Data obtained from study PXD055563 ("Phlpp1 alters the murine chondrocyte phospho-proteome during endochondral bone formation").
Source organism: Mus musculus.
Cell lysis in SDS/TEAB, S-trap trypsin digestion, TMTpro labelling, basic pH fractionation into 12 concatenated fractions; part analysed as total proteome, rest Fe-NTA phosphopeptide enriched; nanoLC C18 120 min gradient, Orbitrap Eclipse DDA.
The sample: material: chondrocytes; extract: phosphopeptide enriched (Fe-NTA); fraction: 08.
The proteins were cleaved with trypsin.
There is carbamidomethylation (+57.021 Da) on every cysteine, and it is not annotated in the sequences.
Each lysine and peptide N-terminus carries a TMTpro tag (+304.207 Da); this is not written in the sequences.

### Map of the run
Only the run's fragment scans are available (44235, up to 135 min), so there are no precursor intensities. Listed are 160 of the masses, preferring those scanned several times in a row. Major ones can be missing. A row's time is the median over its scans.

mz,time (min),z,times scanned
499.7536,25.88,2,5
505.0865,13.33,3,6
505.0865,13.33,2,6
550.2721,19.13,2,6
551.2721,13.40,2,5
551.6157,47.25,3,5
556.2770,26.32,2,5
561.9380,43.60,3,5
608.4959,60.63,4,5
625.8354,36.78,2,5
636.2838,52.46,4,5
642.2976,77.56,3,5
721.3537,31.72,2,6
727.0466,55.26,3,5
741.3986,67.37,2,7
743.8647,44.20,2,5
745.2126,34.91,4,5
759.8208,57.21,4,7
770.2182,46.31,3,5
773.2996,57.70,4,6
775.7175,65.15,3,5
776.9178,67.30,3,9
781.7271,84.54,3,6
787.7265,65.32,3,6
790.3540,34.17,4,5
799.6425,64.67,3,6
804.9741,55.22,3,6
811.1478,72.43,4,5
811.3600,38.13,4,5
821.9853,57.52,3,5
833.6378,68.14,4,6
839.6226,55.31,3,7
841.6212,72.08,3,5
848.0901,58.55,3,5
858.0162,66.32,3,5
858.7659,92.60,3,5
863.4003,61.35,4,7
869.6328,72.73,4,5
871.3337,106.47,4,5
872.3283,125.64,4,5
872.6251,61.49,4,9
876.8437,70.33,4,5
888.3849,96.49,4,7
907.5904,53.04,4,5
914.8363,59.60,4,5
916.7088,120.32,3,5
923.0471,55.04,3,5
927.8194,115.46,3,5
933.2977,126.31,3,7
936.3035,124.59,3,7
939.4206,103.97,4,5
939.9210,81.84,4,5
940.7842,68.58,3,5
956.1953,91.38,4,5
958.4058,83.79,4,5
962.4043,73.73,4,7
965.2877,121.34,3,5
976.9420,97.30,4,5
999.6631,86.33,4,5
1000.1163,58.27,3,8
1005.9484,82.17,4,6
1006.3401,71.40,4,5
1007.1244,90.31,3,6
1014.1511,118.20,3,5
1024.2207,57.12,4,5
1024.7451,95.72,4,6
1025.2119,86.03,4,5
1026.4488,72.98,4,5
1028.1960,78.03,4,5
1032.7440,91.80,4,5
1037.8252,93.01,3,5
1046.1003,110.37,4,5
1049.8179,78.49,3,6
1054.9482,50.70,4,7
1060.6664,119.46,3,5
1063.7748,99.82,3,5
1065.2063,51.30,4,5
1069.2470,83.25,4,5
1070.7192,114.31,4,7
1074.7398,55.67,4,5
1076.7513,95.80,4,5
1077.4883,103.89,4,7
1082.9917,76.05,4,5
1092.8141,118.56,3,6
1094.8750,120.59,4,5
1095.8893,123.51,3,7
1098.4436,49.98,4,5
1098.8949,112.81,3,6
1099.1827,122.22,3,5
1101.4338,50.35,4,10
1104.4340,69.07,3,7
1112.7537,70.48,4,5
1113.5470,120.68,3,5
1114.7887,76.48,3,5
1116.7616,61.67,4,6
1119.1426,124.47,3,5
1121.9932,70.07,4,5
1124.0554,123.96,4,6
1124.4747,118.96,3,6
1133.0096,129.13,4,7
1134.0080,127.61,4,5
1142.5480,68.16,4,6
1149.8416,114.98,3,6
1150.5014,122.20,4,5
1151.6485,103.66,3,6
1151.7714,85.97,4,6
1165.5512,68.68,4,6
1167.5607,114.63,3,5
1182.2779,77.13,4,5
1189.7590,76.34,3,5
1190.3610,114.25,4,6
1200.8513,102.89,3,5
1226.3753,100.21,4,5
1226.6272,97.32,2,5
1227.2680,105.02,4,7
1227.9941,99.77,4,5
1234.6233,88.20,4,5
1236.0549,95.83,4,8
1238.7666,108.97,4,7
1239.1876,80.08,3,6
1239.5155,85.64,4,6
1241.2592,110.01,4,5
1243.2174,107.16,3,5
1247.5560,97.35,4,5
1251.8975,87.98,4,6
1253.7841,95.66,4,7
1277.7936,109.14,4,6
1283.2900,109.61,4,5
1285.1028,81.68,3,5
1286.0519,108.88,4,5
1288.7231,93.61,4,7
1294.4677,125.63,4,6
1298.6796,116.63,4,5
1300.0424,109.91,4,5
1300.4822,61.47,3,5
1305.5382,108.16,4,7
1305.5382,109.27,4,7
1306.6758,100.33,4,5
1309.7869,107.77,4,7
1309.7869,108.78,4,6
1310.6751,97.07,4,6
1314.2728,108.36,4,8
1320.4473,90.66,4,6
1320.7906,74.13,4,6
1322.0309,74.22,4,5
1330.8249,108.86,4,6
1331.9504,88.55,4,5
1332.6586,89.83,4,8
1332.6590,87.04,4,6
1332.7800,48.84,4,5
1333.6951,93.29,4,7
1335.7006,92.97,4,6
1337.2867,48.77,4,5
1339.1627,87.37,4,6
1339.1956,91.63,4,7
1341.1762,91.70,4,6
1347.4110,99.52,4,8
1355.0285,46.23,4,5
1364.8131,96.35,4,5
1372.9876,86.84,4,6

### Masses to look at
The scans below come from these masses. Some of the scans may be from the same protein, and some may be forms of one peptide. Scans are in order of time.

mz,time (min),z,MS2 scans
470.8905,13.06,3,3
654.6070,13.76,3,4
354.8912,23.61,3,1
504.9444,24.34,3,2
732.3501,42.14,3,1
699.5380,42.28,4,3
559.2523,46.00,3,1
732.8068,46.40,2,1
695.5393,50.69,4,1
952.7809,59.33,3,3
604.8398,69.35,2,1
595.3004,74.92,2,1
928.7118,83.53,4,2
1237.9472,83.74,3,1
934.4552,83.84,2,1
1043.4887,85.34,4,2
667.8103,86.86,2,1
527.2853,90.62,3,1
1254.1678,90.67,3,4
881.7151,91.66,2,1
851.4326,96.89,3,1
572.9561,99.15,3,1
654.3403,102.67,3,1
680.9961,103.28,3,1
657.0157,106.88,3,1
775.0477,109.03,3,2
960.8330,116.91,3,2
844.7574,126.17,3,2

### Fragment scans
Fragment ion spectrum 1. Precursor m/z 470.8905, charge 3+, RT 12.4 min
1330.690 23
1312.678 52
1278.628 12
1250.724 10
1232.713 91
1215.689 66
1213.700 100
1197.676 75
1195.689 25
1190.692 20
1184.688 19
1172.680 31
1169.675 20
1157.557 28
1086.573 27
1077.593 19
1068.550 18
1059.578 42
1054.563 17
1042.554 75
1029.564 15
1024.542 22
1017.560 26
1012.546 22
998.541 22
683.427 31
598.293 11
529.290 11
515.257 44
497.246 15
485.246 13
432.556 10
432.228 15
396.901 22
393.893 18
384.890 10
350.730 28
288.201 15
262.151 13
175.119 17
Call: RRT(ph)PSS(ph)SR
Estimated probability: 60%
Next best: RRT(ph)PS(ph)SSR (25%); RRT(ph)PSSS(ph)R (5%)
Too few site-determining ions to place the modification firmly.
Source protein: Serine and arginine-rich splicing factor 11 (Srsf11, E9Q6E5)
Ions assigned for the first candidate: 515.26 y5-H3PO4; 350.73 b3-H3PO4++; 175.12 y1; 262.15 y2

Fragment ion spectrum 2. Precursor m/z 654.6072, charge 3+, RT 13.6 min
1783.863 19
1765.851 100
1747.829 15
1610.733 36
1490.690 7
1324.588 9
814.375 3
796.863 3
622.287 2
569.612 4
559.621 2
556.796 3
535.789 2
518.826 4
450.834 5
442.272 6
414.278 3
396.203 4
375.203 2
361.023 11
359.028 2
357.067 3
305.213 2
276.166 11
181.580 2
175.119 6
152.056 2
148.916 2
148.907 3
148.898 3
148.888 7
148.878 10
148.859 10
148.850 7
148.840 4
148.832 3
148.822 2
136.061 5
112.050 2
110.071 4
Call: HHS(ph)ES(ph)EERTETR
Estimated probability: 75%
Next best: HHS(ph)ESEERT(ph)ETR (10%); HHSES(ph)EERT(ph)ETR (5%)
Too few site-determining ions to place the modification firmly.
Source protein: ATP-dependent RNA helicase DDX50 (Ddx50, Q99MJ9)
Ions assigned for the first candidate: 276.17 y2; 442.27 b1; 175.12 y1; 110.07 Imm-H; 396.20 y6++; 414.28 a1; 305.21 cleaved tag

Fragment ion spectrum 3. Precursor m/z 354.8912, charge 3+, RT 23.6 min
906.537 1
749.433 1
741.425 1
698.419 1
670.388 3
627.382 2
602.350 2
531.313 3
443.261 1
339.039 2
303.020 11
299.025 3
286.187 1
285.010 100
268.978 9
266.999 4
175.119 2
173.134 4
Call: AGLAAISR
Estimated probability: 60%
Source protein: AN1-type zinc finger protein 2B (Zfand2b, Q91X58), if the peptide is right
Ions assigned: 670.39 y7-NH3; 175.12 y1

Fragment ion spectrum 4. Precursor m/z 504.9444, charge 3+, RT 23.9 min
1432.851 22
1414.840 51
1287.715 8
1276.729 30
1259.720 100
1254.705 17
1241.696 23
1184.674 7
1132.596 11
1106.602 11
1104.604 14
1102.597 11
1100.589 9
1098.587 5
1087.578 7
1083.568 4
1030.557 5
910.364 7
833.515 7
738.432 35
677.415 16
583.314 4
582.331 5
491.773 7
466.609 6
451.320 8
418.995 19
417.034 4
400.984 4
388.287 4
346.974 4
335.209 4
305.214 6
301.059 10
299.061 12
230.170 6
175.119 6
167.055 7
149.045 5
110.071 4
Call: RAHS(ph)PEK
Estimated probability: 90%
Source protein: PHD and RING finger domain-containing protein 1 (Phrf1, A6H619)
Ions assigned: 738.43 b4-H3PO4; 677.42 y3; 451.32 y1; 305.21 cleaved tag; 335.21 b3++; 110.07 Imm-H

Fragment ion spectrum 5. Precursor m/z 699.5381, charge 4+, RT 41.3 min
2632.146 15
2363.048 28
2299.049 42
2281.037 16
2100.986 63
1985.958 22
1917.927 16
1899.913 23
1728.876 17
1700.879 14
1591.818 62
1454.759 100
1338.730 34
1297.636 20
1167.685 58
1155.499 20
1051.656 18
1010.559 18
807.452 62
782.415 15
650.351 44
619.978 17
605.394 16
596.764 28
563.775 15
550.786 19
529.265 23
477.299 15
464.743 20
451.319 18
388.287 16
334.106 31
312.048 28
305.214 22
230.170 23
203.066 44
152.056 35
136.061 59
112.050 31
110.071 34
Call: ESKVN(deam)GDDHHEEDM(ox)DMS(ph)D
Estimated probability: 30%
Source protein: Serine and arginine-rich splicing factor 11 (Srsf11, E9Q6E5), if the peptide is right
Ions assigned: 1454.76 b8; 1591.82 b9; 1167.69 b5; 203.07 y2-H3PO4; 110.07 Imm-H; 334.11 y3-H3PO4; 305.21 cleaved tag; 619.98 b11+++; 1728.88 b10; 477.30 b3++; 1700.88 a10

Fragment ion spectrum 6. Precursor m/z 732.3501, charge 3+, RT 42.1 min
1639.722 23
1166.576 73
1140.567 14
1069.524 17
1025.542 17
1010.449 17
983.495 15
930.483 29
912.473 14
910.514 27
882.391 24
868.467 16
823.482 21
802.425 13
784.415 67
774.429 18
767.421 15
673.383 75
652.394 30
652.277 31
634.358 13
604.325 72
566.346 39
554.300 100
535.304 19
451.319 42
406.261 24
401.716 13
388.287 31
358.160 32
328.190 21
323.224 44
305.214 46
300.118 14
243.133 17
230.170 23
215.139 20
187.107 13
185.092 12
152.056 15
Call: TES(ph)PTQPSDTDKNS
Estimated probability: 99%
Source protein: U3 small nucleolar RNA-associated protein 15 homolog (Utp15, Q8C7V3)
Ions assigned: 604.33 b3-H3PO4; 305.21 cleaved tag; 652.39 y3; 930.48 b6-H3PO4; 406.26 b1; 882.39 b5-H2O; 535.30 b2; 1010.45 b6-H2O; 868.47 y5; 767.42 y4; 983.50 y6; 300.12 internal PSD; 802.43 b5-H3PO4

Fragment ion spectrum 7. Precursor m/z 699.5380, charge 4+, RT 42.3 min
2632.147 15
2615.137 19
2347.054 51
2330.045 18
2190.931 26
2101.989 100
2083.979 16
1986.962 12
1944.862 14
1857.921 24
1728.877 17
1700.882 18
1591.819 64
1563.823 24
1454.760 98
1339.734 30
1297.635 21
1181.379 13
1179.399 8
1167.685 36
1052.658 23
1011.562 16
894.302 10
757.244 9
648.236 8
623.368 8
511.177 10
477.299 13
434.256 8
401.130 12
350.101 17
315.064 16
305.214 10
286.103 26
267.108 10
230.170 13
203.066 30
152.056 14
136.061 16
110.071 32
Call: ESKVN(deam)GDDHHEEDMDM(ox)S(ph)D
Estimated probability: 50%
Source protein: Serine and arginine-rich splicing factor 11 (Srsf11, E9Q6E5), if the peptide is right
Ions assigned: 2101.99 b13; 1454.76 b8; 1591.82 b9; 1167.69 b5; 110.07 Imm-H; 1339.73 b7; 203.07 y2-H3PO4; 1563.82 a9; 1857.92 b11; 1052.66 b4; 1700.88 a10; 2330.05 b15-H2O; 1728.88 b10; 350.10 y3-H3PO4; 2083.98 b13-H2O; 477.30 b3++; 1986.96 b12; 305.21 cleaved tag; 511.18 internal HEED; 267.11 internal HE; 434.26 b1

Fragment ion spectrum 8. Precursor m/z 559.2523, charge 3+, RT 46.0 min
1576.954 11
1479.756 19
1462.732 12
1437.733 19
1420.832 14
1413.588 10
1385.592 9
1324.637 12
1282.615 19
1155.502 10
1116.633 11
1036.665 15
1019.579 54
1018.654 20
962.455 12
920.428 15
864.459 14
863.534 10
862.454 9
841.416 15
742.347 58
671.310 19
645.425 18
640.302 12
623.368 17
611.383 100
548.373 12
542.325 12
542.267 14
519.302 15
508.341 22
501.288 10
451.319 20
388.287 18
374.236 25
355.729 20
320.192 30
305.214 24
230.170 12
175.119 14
Call: S(ph)VS(ph)PVAEEHTR
Estimated probability: 99%
Source protein: PHD and RING finger domain-containing protein 1 (Phrf1, A6H619)
Ions assigned: 742.35 y6; 305.21 cleaved tag; 671.31 y5; 841.42 y7; 542.27 y4; 175.12 y1; 640.30 b3-H3PO4

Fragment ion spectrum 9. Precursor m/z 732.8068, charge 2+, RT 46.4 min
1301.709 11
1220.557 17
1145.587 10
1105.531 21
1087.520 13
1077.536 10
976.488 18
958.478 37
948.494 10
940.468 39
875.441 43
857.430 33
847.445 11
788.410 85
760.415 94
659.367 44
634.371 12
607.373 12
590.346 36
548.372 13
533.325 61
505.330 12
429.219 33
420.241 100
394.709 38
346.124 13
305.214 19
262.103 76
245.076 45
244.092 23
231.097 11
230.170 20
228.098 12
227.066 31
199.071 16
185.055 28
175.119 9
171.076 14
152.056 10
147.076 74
Call: DIGS(ph)ESTEDQ
Estimated probability: 95%
Source protein: Alpha-S1-casein (CSN1S1, P02662, Bos taurus), a common contaminant
Ions assigned: 420.24 b1; 788.41 b5-H3PO4; 262.10 y2; 147.08 y1; 533.33 b2; 245.08 y2-NH3; 659.37 b4-H3PO4; 875.44 b6-H3PO4; 590.35 b3; 244.09 y2-H2O; 1105.53 b8-H3PO4; 305.21 cleaved tag; 976.49 b7-H3PO4; 1220.56 b9-H3PO4; 346.12 internal TED; 505.33 a2; 231.10 internal TE

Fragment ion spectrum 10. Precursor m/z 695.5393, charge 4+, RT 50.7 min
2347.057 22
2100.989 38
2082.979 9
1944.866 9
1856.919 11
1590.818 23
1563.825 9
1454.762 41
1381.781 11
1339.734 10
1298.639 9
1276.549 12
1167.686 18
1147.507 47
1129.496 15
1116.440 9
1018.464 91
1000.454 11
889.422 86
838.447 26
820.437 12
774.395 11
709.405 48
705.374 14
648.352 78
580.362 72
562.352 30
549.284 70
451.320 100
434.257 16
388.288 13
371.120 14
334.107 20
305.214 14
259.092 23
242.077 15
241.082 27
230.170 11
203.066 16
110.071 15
Call: ESKVN(deam)GDDHHEEDMDMS(ph)D
Estimated probability: 55%
Source protein: Serine and arginine-rich splicing factor 11 (Srsf11, E9Q6E5), if the peptide is right
Ions assigned: 1454.76 b8; 334.11 y3-H3PO4; 1167.69 b5; 203.07 y2-H3PO4; 434.26 b1; 110.07 Imm-H; 305.21 cleaved tag; 1339.73 b7

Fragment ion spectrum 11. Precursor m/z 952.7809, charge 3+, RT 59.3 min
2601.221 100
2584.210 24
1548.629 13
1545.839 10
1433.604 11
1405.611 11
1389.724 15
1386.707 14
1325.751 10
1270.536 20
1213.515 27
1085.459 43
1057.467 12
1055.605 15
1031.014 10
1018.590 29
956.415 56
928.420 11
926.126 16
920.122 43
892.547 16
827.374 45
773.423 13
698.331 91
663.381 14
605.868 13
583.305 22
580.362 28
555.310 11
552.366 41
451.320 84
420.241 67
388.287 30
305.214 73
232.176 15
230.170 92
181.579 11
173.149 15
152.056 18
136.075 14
Call: DYDEEEQGYDS(ph)EKEK
Estimated probability: 99%
Source protein: Serine and arginine-rich splicing factor 11 (Srsf11, E9Q6E5)
Ions assigned: 698.33 b3; 451.32 y1; 305.21 cleaved tag; 420.24 b1; 956.42 b5; 827.37 b4; 1085.46 b6; 920.12 p-H3PO4+++; 580.36 y2; 1213.52 b7; 583.31 b2; 1270.54 b8; 663.38 y6-H3PO4++; 136.08 Imm-Y; 1548.63 b10; 605.87 y5-H3PO4++; 773.42 y8-H3PO4++; 1057.47 a6; 1405.61 a9; 1433.60 b9; 928.42 a5; 555.31 a2; 1031.01 y12-H3PO4++; 1325.75 y6-H3PO4; 1545.84 y8-H3PO4

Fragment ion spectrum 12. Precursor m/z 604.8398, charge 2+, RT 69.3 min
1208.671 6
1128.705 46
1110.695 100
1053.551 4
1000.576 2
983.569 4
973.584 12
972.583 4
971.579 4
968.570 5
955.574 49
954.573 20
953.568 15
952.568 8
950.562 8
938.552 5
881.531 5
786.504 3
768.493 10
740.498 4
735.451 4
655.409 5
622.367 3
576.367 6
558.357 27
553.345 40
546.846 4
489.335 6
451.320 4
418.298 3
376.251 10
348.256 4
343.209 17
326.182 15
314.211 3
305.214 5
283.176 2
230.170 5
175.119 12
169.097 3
Call: ALS(ph)PLPAR
Estimated probability: 99%
Source protein: Pleckstrin homology-like domain family B member 1 (Phldb1, Q6PDH0)
Ions assigned: 553.35 y5; 558.36 b3-H3PO4; 343.21 y3; 326.18 y3-NH3; 175.12 y1; 768.49 b5-H3PO4; 376.25 b1; 1208.67 p; 489.34 b2; 305.21 cleaved tag; 655.41 b4-H3PO4; 735.45 y7-H3PO4; 348.26 a1; 622.37 y6-H3PO4

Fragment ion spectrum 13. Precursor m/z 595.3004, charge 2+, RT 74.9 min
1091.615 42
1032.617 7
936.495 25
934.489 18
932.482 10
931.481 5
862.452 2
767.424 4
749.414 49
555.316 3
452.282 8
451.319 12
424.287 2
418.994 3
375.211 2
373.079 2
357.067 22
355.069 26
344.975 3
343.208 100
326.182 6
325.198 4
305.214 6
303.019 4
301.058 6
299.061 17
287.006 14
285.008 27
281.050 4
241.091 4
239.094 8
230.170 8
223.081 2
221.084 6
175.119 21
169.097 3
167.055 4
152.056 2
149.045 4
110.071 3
Call: FLS(ph)DPAR
Estimated probability: 90%
Source protein: tRNA N(3)-cytidine methyltransferase METTL2 (Mettl2, Q8BMK1)
Ions assigned: 343.21 y3; 749.41 b4-H3PO4; 175.12 y1; 452.28 b1; 326.18 y3-NH3; 305.21 cleaved tag; 325.20 y3-H2O; 424.29 a1

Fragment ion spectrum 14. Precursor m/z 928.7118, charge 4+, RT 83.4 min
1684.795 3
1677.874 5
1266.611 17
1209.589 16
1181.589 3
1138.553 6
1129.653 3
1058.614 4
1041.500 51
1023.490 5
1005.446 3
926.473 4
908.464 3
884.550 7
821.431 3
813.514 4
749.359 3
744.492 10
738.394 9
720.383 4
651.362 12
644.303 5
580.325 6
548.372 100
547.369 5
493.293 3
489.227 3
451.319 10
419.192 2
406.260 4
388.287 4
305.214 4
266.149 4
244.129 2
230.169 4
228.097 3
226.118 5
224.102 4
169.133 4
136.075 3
Call: TSSASTSDPAGPSYAAATLQASSAASSAS(ph)PVPK
Estimated probability: 98%
Source protein: DNA repair protein XRCC1 (Xrcc1, Q60596)
Ions assigned: 548.37 y2; 1041.50 b8; 1266.61 b11; 1209.59 b10; 651.36 b4; 744.49 y4; 451.32 y1; 738.39 b5; 884.55 y6-H3PO4; 580.33 b3; 1138.55 b9; 1023.49 b8-H2O; 226.12 internal PAG; 406.26 b1; 926.47 b7; 1058.61 y8-H3PO4; 813.51 y5-H3PO4; 305.21 cleaved tag; 720.38 b5-H2O; 136.08 Imm-Y; 1129.65 y9-H3PO4; 1684.80 b15; 821.43 b6-H2O; 908.46 b7-H2O; 1181.59 a10; 493.29 b2; 419.19 internal PSYA; 244.13 internal AAT

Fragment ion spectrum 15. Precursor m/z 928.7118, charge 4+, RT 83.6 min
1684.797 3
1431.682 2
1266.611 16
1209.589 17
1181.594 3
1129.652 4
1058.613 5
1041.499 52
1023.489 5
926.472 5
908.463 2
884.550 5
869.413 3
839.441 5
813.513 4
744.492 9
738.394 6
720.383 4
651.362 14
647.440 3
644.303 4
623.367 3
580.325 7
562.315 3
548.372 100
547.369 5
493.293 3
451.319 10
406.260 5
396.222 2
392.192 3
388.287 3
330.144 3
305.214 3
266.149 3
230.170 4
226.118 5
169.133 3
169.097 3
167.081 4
The same precursor as scan 14 and at about the same time. Shared peaks include that scan's b7, b8, b10, b11, b15, y1, y2 and y4.
Call: TSSASTSDPAGPSYAAATLQASSAASSAS(ph)PVPK
Estimated probability: 98%
Source protein: DNA repair protein XRCC1 (Xrcc1, Q60596)
Ions assigned: 548.37 y2; 1041.50 b8; 1209.59 b10; 1266.61 b11; 651.36 b4; 451.32 y1; 744.49 y4; 580.33 b3; 738.39 b5; 1058.61 y8-H3PO4; 1023.49 b8-H2O; 926.47 b7; 226.12 internal PAG; 839.44 b6; 884.55 y6-H3PO4; 406.26 b1; 720.38 b5-H2O; 813.51 y5-H3PO4; 1129.65 y9-H3PO4; 305.21 cleaved tag; 1181.59 a10; 647.44 y3; 169.10 internal PA; 493.29 b2; 1684.80 b15; 562.32 b3-H2O; 623.37 a4; 908.46 b7-H2O

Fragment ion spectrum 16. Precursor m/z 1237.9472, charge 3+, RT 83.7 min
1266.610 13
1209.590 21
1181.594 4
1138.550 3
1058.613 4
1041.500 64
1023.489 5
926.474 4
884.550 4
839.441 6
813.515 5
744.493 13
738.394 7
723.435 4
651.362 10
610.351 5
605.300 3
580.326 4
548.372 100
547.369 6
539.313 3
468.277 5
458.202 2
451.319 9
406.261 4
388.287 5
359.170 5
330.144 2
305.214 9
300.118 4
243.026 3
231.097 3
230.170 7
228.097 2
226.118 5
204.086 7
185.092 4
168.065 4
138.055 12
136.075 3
The same neutral mass as scan 14, in a different charge state and at about the same time. Recurring here: scan 14's b7, b8, b9, b10, b11, y1, y2 and y4.
Call: TSSASTSDPAGPSYAAATLQASSAASSAS(ph)PVPK
Estimated probability: 98%
Source protein: DNA repair protein XRCC1 (Xrcc1, Q60596)
Ions assigned: 548.37 y2; 1041.50 b8; 1209.59 b10; 744.49 y4; 1266.61 b11; 651.36 b4; 451.32 y1; 305.21 cleaved tag; 738.39 b5; 839.44 b6; 1023.49 b8-H2O; 813.52 y5-H3PO4; 226.12 internal PAG; 580.33 b3; 406.26 b1; 926.47 b7; 1058.61 y8-H3PO4; 185.09 internal PS; 1181.59 a10; 884.55 y6-H3PO4; 300.12 internal SDP; 1138.55 b9; 136.08 Imm-Y

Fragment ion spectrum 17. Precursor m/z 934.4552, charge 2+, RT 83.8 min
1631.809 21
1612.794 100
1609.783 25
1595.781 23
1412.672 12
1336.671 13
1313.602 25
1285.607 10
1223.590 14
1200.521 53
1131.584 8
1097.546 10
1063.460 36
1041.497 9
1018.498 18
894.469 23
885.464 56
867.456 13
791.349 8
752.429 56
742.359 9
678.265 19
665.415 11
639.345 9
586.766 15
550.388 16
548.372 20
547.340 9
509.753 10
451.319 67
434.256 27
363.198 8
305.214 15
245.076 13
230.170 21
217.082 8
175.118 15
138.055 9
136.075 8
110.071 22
Call: ELGS(ph)TEDIYITSR
Estimated probability: 98%
Source protein: Disheveled-associated activator of morphogenesis 2 (Daam2, Q80U19)
Ions assigned: 885.46 p-H3PO4++; 752.43 y6; 434.26 b1; 1018.50 b7-H3PO4; 305.21 cleaved tag; 175.12 y1; 1223.59 y11-H3PO4; 867.46 y7; 1336.67 y12-H3PO4; 1097.55 y9; 639.35 y5; 547.34 b2; 363.20 y3; 136.08 Imm-Y; 1131.58 b8-H3PO4

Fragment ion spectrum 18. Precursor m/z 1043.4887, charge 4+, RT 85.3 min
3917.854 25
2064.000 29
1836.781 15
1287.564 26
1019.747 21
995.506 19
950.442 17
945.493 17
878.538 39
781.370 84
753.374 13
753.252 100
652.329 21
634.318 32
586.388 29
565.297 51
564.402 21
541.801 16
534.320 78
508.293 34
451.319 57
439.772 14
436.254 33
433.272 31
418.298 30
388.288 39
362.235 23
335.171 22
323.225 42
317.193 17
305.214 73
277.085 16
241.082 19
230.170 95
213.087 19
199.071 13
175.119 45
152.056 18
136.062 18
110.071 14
Call: no confident match

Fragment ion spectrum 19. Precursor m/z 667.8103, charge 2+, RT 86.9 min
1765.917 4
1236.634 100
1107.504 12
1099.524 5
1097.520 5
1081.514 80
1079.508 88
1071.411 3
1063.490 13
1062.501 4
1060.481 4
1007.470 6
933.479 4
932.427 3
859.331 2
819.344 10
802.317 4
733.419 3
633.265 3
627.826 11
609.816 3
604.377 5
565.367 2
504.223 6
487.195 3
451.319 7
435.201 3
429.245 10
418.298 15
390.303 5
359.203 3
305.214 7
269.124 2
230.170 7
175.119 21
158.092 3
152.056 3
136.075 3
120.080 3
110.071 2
Call: LWES(ph)MER
Estimated probability: 99%
Source protein: Pleckstrin homology-like domain family B member 1 (Phldb1, Q6PDH0)
Ions assigned: 175.12 y1; 418.30 b1; 819.34 y6-H3PO4; 305.21 cleaved tag; 504.22 y4-H3PO4; 390.30 a1; 604.38 b2; 933.48 b5-H3PO4; 435.20 y3; 733.42 b3; 158.09 y1-NH3; 633.27 y5-H3PO4

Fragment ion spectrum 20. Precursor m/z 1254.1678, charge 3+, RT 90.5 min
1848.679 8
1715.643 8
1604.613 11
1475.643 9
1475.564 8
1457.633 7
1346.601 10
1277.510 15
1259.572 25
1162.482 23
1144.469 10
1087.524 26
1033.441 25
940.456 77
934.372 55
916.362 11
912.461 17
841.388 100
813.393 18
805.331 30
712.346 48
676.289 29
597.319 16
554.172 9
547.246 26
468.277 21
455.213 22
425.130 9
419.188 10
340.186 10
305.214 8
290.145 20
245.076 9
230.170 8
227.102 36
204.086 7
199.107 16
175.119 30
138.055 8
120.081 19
Call: YEDEVFGDSEPELDEES(ph)EDEVEEEQEDR
Estimated probability: 99%
Source protein: Ras GTPase-activating protein-binding protein 2 (G3bp2, P97379)
Ions assigned: 841.39 b4; 940.46 b5; 934.37 y7; 712.35 b3; 227.10 internal EP; 805.33 y6; 175.12 y1; 676.29 y5; 1087.52 b6; 547.25 y4; 1033.44 y8; 1259.57 b8; 1162.48 y9; 455.21 internal PELD; 468.28 b1; 290.15 y2; 120.08 Imm-F; 813.39 a4; 912.46 a5; 199.11 internal EP-CO; 597.32 b2; 1277.51 y10; 916.36 y7-H2O; 1604.61 y13-H3PO4; 340.19 internal PEL; 419.19 y3; 1144.47 y9-H2O; 1346.60 b9; 245.08 internal ED; 1475.64 b10; 1848.68 y15-H3PO4; 1475.56 y12-H3PO4; 305.21 cleaved tag; 1457.63 b10-H2O

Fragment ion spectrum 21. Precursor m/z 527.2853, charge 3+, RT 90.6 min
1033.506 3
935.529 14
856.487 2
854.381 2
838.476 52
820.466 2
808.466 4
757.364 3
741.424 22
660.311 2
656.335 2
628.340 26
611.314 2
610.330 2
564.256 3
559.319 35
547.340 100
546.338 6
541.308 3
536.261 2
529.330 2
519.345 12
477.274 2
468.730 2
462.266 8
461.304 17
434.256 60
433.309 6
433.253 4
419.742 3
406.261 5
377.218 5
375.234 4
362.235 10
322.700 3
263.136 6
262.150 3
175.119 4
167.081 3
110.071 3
Call: ELPPLS(ph)PSLSR
Estimated probability: 99%
Source protein: Pleckstrin homology-like domain family B member 1 (Phldb1, Q6PDH0)
Ions assigned: 547.34 b2; 434.26 b1; 838.48 y8-H3PO4; 559.32 y5; 628.34 y6-H3PO4; 741.42 y7-H3PO4; 935.53 y9-H3PO4; 519.35 a2; 462.27 y4; 406.26 a1; 175.12 y1; 375.23 y3; 419.74 y8-H3PO4++; 1033.51 y9; 262.15 y2; 541.31 y5-H2O; 468.73 y8++; 529.33 b2-H2O

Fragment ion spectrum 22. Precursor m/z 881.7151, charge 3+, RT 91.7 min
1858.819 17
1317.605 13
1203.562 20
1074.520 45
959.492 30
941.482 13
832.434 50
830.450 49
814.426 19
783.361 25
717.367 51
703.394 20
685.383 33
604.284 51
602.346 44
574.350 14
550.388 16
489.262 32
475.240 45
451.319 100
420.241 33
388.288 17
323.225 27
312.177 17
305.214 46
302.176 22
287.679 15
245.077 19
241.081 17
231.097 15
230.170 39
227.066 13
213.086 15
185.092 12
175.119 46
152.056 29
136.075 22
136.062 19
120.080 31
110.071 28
Call: N(deam)S(ph)IT(ph)EISDNEDELLEYHR as its M+1 isotope
Estimated probability: 90%
Source protein: Pleckstrin homology-like domain family B member 1 (Phldb1, Q6PDH0)
Ions assigned: 604.28 y4; 717.37 y5; 830.45 y6; 175.12 y1; 305.21 cleaved tag; 475.24 y3; 1074.52 y8; 602.35 b3-H3PO4; 420.24 b1; 489.26 b2-H3PO4; 959.49 y7; 110.07 Imm-H; 783.36 b4-H3PO4; 136.08 Imm-Y; 1203.56 y9; 245.08 internal ED; 312.18 y2; 941.48 y7-H2O; 227.07 internal ED-H2O; 1317.61 y10

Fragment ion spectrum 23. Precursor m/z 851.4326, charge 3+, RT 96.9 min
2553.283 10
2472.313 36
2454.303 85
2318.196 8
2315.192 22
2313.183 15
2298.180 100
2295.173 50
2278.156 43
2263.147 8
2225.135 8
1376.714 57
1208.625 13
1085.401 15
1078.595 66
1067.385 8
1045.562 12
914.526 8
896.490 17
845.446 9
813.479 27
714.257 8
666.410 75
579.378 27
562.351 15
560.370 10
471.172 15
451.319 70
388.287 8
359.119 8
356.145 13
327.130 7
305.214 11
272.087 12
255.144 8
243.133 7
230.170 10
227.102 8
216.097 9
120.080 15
Call: GSFSGRLS(ph)PAYSLGSLTGASPR
Estimated probability: 60%
Source protein: Pleckstrin homology-like domain family B member 1 (Phldb1, Q6PDH0), if the peptide is right
Ions assigned: 1078.60 b8-H3PO4; 1376.71 y14; 896.49 b6; 120.08 Imm-F; 1208.63 y12; 1045.56 y11; 305.21 cleaved tag; 216.10 internal GAS; 845.45 y9; 255.14 y2-NH3

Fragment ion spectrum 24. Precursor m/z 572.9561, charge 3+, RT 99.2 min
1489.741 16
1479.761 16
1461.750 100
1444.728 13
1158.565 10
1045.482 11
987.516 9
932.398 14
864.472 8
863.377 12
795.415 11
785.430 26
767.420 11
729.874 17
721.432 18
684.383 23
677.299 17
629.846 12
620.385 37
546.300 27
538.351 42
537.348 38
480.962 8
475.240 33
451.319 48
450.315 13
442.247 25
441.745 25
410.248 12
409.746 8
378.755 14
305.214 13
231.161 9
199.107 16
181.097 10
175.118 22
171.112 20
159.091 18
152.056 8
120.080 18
Call: RLLS(ph)WSDNWR
Estimated probability: 99%
Source protein: 5'(3')-deoxyribonucleotidase, cytosolic type (Nt5c, Q9JM14)
Ions assigned: 475.24 y3; 175.12 y1; 159.09 Imm-W; 677.30 y5; 378.76 b4-H3PO4++; 932.40 y7-H3PO4; 305.21 cleaved tag; 629.85 b8-H3PO4++; 863.38 y6; 1045.48 y8-H3PO4; 1158.57 y9-H3PO4; 231.16 b1++

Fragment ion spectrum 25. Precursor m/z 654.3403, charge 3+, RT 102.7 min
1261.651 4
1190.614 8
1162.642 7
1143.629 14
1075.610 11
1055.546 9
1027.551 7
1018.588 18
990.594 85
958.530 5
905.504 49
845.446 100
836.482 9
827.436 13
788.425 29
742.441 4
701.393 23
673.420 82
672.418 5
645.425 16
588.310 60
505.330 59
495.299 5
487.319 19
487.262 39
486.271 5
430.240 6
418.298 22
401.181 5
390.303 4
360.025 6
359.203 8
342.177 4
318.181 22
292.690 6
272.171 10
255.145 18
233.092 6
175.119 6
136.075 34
Call: LSPAYS(ph)LGSLTGASPR
Estimated probability: 99%
Source protein: Pleckstrin homology-like domain family B member 1 (Phldb1, Q6PDH0)
Ions assigned: 845.45 y9; 673.42 b4; 588.31 y6; 505.33 b2; 905.50 b6-H3PO4; 487.26 y5; 136.08 Imm-Y; 788.43 y8; 701.39 y7; 418.30 b1; 487.32 b2-H2O; 1018.59 b7-H3PO4; 255.15 y2-NH3; 645.43 a4; 827.44 y9-H2O; 1075.61 b8-H3PO4; 272.17 y2; 836.48 b5; 1190.61 y12-H3PO4; 359.20 y3; 1162.64 b9-H3PO4; 1027.55 y11-H3PO4; 430.24 y4; 175.12 y1; 958.53 y10; 342.18 y3-NH3; 390.30 a1; 1261.65 y13-H3PO4

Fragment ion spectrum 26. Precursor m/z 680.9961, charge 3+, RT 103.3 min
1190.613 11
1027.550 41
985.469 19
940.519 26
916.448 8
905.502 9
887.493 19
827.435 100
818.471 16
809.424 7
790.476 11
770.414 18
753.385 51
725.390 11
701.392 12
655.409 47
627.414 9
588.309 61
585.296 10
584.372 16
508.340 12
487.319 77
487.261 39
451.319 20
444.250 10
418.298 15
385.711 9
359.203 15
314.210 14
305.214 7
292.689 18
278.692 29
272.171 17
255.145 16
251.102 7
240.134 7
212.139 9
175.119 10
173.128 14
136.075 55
Against scan 25, this peptide measures about 79.97 Da heavier. Recurring here: scan 25's b1, y1, y2, y3, y5, y6 and y7. Moved by the same mass: scan 25's b2 to 585.30, b4 to 753.39, b5 to 916.45.
Call: LS(ph)PAYSLGS(ph)LTGASPR
Estimated probability: 99%
Source protein: Pleckstrin homology-like domain family B member 1 (Phldb1, Q6PDH0)
Ions assigned: 827.44 y9-H3PO4; 487.32 b2-H3PO4; 588.31 y6; 136.08 Imm-Y; 753.39 b4; 655.41 b4-H3PO4; 1027.55 y11-H3PO4; 487.26 y5; 940.52 y10-H3PO4; 985.47 b6-H2O; 770.41 y8-H3PO4; 272.17 y2; 584.37 b3-H3PO4; 818.47 b5-H3PO4; 255.15 y2-NH3; 359.20 y3; 418.30 b1; 701.39 y7; 725.39 a4; 1190.61 y12-H3PO4; 175.12 y1; 585.30 b2; 905.50 b6-H3PO4; 385.71 y8-H3PO4++; 916.45 b5; 305.21 cleaved tag; 251.10 internal YS

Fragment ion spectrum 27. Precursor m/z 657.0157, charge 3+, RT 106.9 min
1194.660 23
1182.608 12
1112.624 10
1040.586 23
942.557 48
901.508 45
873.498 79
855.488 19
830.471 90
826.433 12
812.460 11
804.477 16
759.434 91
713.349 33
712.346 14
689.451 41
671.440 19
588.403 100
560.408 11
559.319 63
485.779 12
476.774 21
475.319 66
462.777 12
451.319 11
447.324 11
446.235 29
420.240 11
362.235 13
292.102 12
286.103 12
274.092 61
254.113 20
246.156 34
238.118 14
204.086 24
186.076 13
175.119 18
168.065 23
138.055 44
Call: GLLTDS(ph)PAATVLAEAR
Estimated probability: 99%
Source protein: Pleckstrin homology-like domain family B member 1 (Phldb1, Q6PDH0)
Ions assigned: 588.40 b3; 759.43 y7; 830.47 y8; 873.50 b6-H3PO4; 475.32 b2; 559.32 y5; 901.51 y9; 689.45 b4; 246.16 y2; 446.24 y4; 671.44 b4-H2O; 175.12 y1; 804.48 b5; 362.24 b1; 1182.61 y12-H3PO4; 812.46 y8-H2O; 447.32 a2; 560.41 a3; 1112.62 b9-H3PO4

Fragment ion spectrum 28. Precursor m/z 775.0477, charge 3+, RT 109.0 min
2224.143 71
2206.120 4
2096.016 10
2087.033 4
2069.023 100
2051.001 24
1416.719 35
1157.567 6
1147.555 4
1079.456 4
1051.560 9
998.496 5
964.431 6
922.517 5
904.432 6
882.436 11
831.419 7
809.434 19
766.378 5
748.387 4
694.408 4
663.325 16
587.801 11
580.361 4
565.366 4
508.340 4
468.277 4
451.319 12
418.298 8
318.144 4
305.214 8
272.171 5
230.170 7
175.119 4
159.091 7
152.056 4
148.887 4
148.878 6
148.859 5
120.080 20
Call: LFEDLEFQQLERES(ph)R
Estimated probability: 99%
Source protein: Pleckstrin homology-like domain family B member 1 (Phldb1, Q6PDH0)
Ions assigned: 1416.72 y11-H3PO4; 120.08 Imm-F; 809.43 b4; 587.80 y9-H3PO4++; 1051.56 b6; 305.21 cleaved tag; 418.30 b1; 904.43 y14-H3PO4++; 766.38 y12-H3PO4++; 922.52 b5; 175.12 y1; 565.37 b2; 694.41 b3

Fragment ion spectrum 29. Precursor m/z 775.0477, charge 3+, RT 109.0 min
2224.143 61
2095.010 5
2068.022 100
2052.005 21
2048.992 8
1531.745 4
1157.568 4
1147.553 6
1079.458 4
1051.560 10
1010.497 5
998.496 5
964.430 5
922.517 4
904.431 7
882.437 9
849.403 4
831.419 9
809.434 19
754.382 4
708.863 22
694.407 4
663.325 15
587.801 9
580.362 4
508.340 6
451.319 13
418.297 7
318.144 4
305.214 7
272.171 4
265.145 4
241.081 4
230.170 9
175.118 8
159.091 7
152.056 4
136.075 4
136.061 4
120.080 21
Same precursor as scan 28 and at about the same time. Recurring here: that scan's b1, b3, b4, b5, b6 and y1.
Call: LFEDLEFQQLERES(ph)R
Estimated probability: 99%
Source protein: Pleckstrin homology-like domain family B member 1 (Phldb1, Q6PDH0)
Ions assigned: 708.86 y11-H3PO4++; 120.08 Imm-F; 809.43 b4; 1051.56 b6; 587.80 y9-H3PO4++; 175.12 y1; 305.21 cleaved tag; 418.30 b1; 904.43 y14-H3PO4++; 265.15 y4-H3PO4++; 1531.75 y12-H3PO4; 694.41 b3; 922.52 b5

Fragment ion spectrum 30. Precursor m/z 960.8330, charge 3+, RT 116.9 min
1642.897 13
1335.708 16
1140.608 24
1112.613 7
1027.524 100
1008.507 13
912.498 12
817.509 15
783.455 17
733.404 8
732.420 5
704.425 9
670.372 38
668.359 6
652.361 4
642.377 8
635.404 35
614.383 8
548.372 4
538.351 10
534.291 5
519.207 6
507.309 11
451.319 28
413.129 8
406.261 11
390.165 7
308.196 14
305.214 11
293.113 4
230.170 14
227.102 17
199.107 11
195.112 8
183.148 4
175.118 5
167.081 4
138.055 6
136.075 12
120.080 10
Call: TTYLEDLPPLPEYELS(ph)PSK
Estimated probability: 99%
Source protein: G-rich sequence factor 1 (Grsf1, Q8C5Q4)
Ions assigned: 1027.52 b6; 670.37 b3; 635.40 y3; 451.32 y1; 1140.61 b7; 227.10 internal PE; 783.46 b4; 1335.71 y9-H3PO4; 817.51 y5-H3PO4; 308.20 internal LPP; 1642.90 y12-H3PO4; 136.08 Imm-Y; 912.50 b5; 305.21 cleaved tag; 507.31 b2; 199.11 internal PE-CO; 406.26 b1; 538.35 y2; 704.43 y4-H3PO4; 642.38 a3; 195.11 internal PP; 390.17 internal PEY; 1112.61 a7; 668.36 y9-H3PO4++; 519.21 internal PEYE; 534.29 internal PPLPE; 293.11 internal EY; 652.36 b3-H2O

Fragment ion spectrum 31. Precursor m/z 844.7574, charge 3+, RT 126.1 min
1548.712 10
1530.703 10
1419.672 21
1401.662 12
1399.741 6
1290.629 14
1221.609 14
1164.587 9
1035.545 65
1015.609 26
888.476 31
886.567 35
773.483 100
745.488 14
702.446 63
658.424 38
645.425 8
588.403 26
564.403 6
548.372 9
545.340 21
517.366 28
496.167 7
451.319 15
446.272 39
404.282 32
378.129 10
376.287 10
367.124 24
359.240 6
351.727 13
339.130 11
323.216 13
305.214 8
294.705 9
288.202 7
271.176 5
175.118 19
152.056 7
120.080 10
Call: VLAGGALEES(ph)GEFDDLVSALR
Estimated probability: 99%
Source protein: Disheveled-associated activator of morphogenesis 2 (Daam2, Q80U19)
Ions assigned: 773.48 b6; 1035.55 y9; 702.45 b5; 446.27 y4; 658.42 y6; 886.57 b7; 404.28 b1; 888.48 y8; 517.37 b2; 1015.61 b8; 588.40 b3; 545.34 y5; 1419.67 y13-H3PO4; 175.12 y1; 1290.63 y12-H3PO4; 1221.61 y11; 745.49 a6; 120.08 Imm-F; 1548.71 y14-H3PO4; 376.29 a1; 378.13 internal FDD; 1164.59 y10; 645.43 b4; 305.21 cleaved tag; 288.20 y2; 1399.74 b12-H3PO4; 359.24 y3; 271.18 y2-NH3

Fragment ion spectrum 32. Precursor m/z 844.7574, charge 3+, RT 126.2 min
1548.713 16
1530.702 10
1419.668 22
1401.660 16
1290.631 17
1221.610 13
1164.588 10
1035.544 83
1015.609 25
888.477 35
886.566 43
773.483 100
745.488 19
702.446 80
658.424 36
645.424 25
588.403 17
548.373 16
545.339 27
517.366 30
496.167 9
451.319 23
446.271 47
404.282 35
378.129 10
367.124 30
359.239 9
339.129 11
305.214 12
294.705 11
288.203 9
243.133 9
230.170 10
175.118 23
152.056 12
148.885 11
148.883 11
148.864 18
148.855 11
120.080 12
The same precursor as scan 31 and at about the same time. Recurring here: scan 31's y3, y4, y5, y6, y8, y9, y10 and y11.
Call: VLAGGALEES(ph)GEFDDLVSALR
Estimated probability: 99%
Source protein: Disheveled-associated activator of morphogenesis 2 (Daam2, Q80U19)
Ions assigned: 773.48 b6; 1035.54 y9; 702.45 b5; 446.27 y4; 886.57 b7; 658.42 y6; 888.48 y8; 404.28 b1; 517.37 b2; 545.34 y5; 1015.61 b8; 645.42 b4; 175.12 y1; 1419.67 y13-H3PO4; 745.49 a6; 588.40 b3; 1290.63 y12-H3PO4; 1548.71 y14-H3PO4; 1221.61 y11; 120.08 Imm-F; 305.21 cleaved tag; 378.13 internal FDD; 1164.59 y10; 243.13 internal LE; 288.20 y2; 359.24 y3

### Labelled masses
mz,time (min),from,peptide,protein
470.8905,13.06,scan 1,RRT(ph)PSS(ph)SR (site uncertain),Srsf11
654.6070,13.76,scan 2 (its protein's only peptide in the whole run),HHS(ph)ES(ph)EERTETR (site uncertain),Ddx50 (rests on one peptide)
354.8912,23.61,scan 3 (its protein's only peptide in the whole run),AGLAAISR (uncertain),"Zfand2b, if the peptide is right (rests on one peptide)"
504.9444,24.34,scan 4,RAHS(ph)PEK,Phrf1
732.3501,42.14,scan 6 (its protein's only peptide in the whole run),TES(ph)PTQPSDTDKNS,Utp15 (rests on one peptide)
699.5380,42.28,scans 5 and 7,ESKVN(deam)GDDHHEEDMDM(ox)S(ph)D (uncertain),"Srsf11, if the peptide is right"
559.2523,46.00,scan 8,S(ph)VS(ph)PVAEEHTR,Phrf1
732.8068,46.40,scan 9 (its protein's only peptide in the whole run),DIGS(ph)ESTEDQ,"CSN1S1 of Bos taurus, a contaminant (rests on one peptide)"
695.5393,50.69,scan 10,ESKVN(deam)GDDHHEEDMDMS(ph)D (uncertain),"Srsf11, if the peptide is right"
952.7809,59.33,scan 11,DYDEEEQGYDS(ph)EKEK,Srsf11
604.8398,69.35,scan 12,ALS(ph)PLPAR,Phldb1
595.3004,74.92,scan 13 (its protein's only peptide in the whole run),FLS(ph)DPAR,Mettl2 (rests on one peptide)
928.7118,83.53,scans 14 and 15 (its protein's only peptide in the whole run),TSSASTSDPAGPSYAAATLQASSAASSAS(ph)PVPK,Xrcc1 (rests on one peptide)
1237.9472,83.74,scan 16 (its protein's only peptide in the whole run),TSSASTSDPAGPSYAAATLQASSAASSAS(ph)PVPK,Xrcc1 (rests on one peptide)
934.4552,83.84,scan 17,ELGS(ph)TEDIYITSR,Daam2
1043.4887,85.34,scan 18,unlabelled,-
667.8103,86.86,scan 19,LWES(ph)MER,Phldb1
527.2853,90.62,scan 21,ELPPLS(ph)PSLSR,Phldb1
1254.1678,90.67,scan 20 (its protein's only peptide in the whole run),YEDEVFGDSEPELDEES(ph)EDEVEEEQEDR,G3bp2 (rests on one peptide)
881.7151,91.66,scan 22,N(deam)S(ph)IT(ph)EISDNEDELLEYHR as its M+1 isotope,Phldb1
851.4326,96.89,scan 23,GSFSGRLS(ph)PAYSLGSLTGASPR (uncertain),"Phldb1, if the peptide is right"
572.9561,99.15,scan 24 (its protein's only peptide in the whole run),RLLS(ph)WSDNWR,Nt5c (rests on one peptide)
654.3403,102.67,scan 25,LSPAYS(ph)LGSLTGASPR,Phldb1
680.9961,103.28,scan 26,LS(ph)PAYSLGS(ph)LTGASPR,Phldb1
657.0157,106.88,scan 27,GLLTDS(ph)PAATVLAEAR,Phldb1
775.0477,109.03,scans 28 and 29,LFEDLEFQQLERES(ph)R,Phldb1
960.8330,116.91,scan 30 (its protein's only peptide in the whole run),TTYLEDLPPLPEYELS(ph)PSK,Grsf1 (rests on one peptide)
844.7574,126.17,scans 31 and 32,VLAGGALEES(ph)GEFDDLVSALR,Daam2

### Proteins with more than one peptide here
- Scans 1 and 11: 2 peptides of Serine and arginine-rich splicing factor 11 (Srsf11, E9Q6E5). These scans cover residues 286-293 and 452-466 of its 511 residues. Scans 5, 7 and 10 may belong here too.
- Scans 4 and 8: 2 peptides of PHD and RING finger domain-containing protein 1 (Phrf1, A6H619). These scans cover residues 1043-1053 and 1187-1193 of its 1682 residues.
- Scans 12, 19, 21, 22, 25, 26, 27, 28 and 29: 7 peptides of Pleckstrin homology-like domain family B member 1 (Phldb1, Q6PDH0). These scans cover residues 330-345, 458-468, 470-477, 540-555, 579-596, 680-686 and 809-823 of its 1371 residues. Scan 23 may belong here too.
- Scans 17, 31 and 32: 2 peptides of Disheveled-associated activator of morphogenesis 2 (Daam2, Q80U19). These scans cover residues 701-713 and 1058-1078 of its 1115 residues.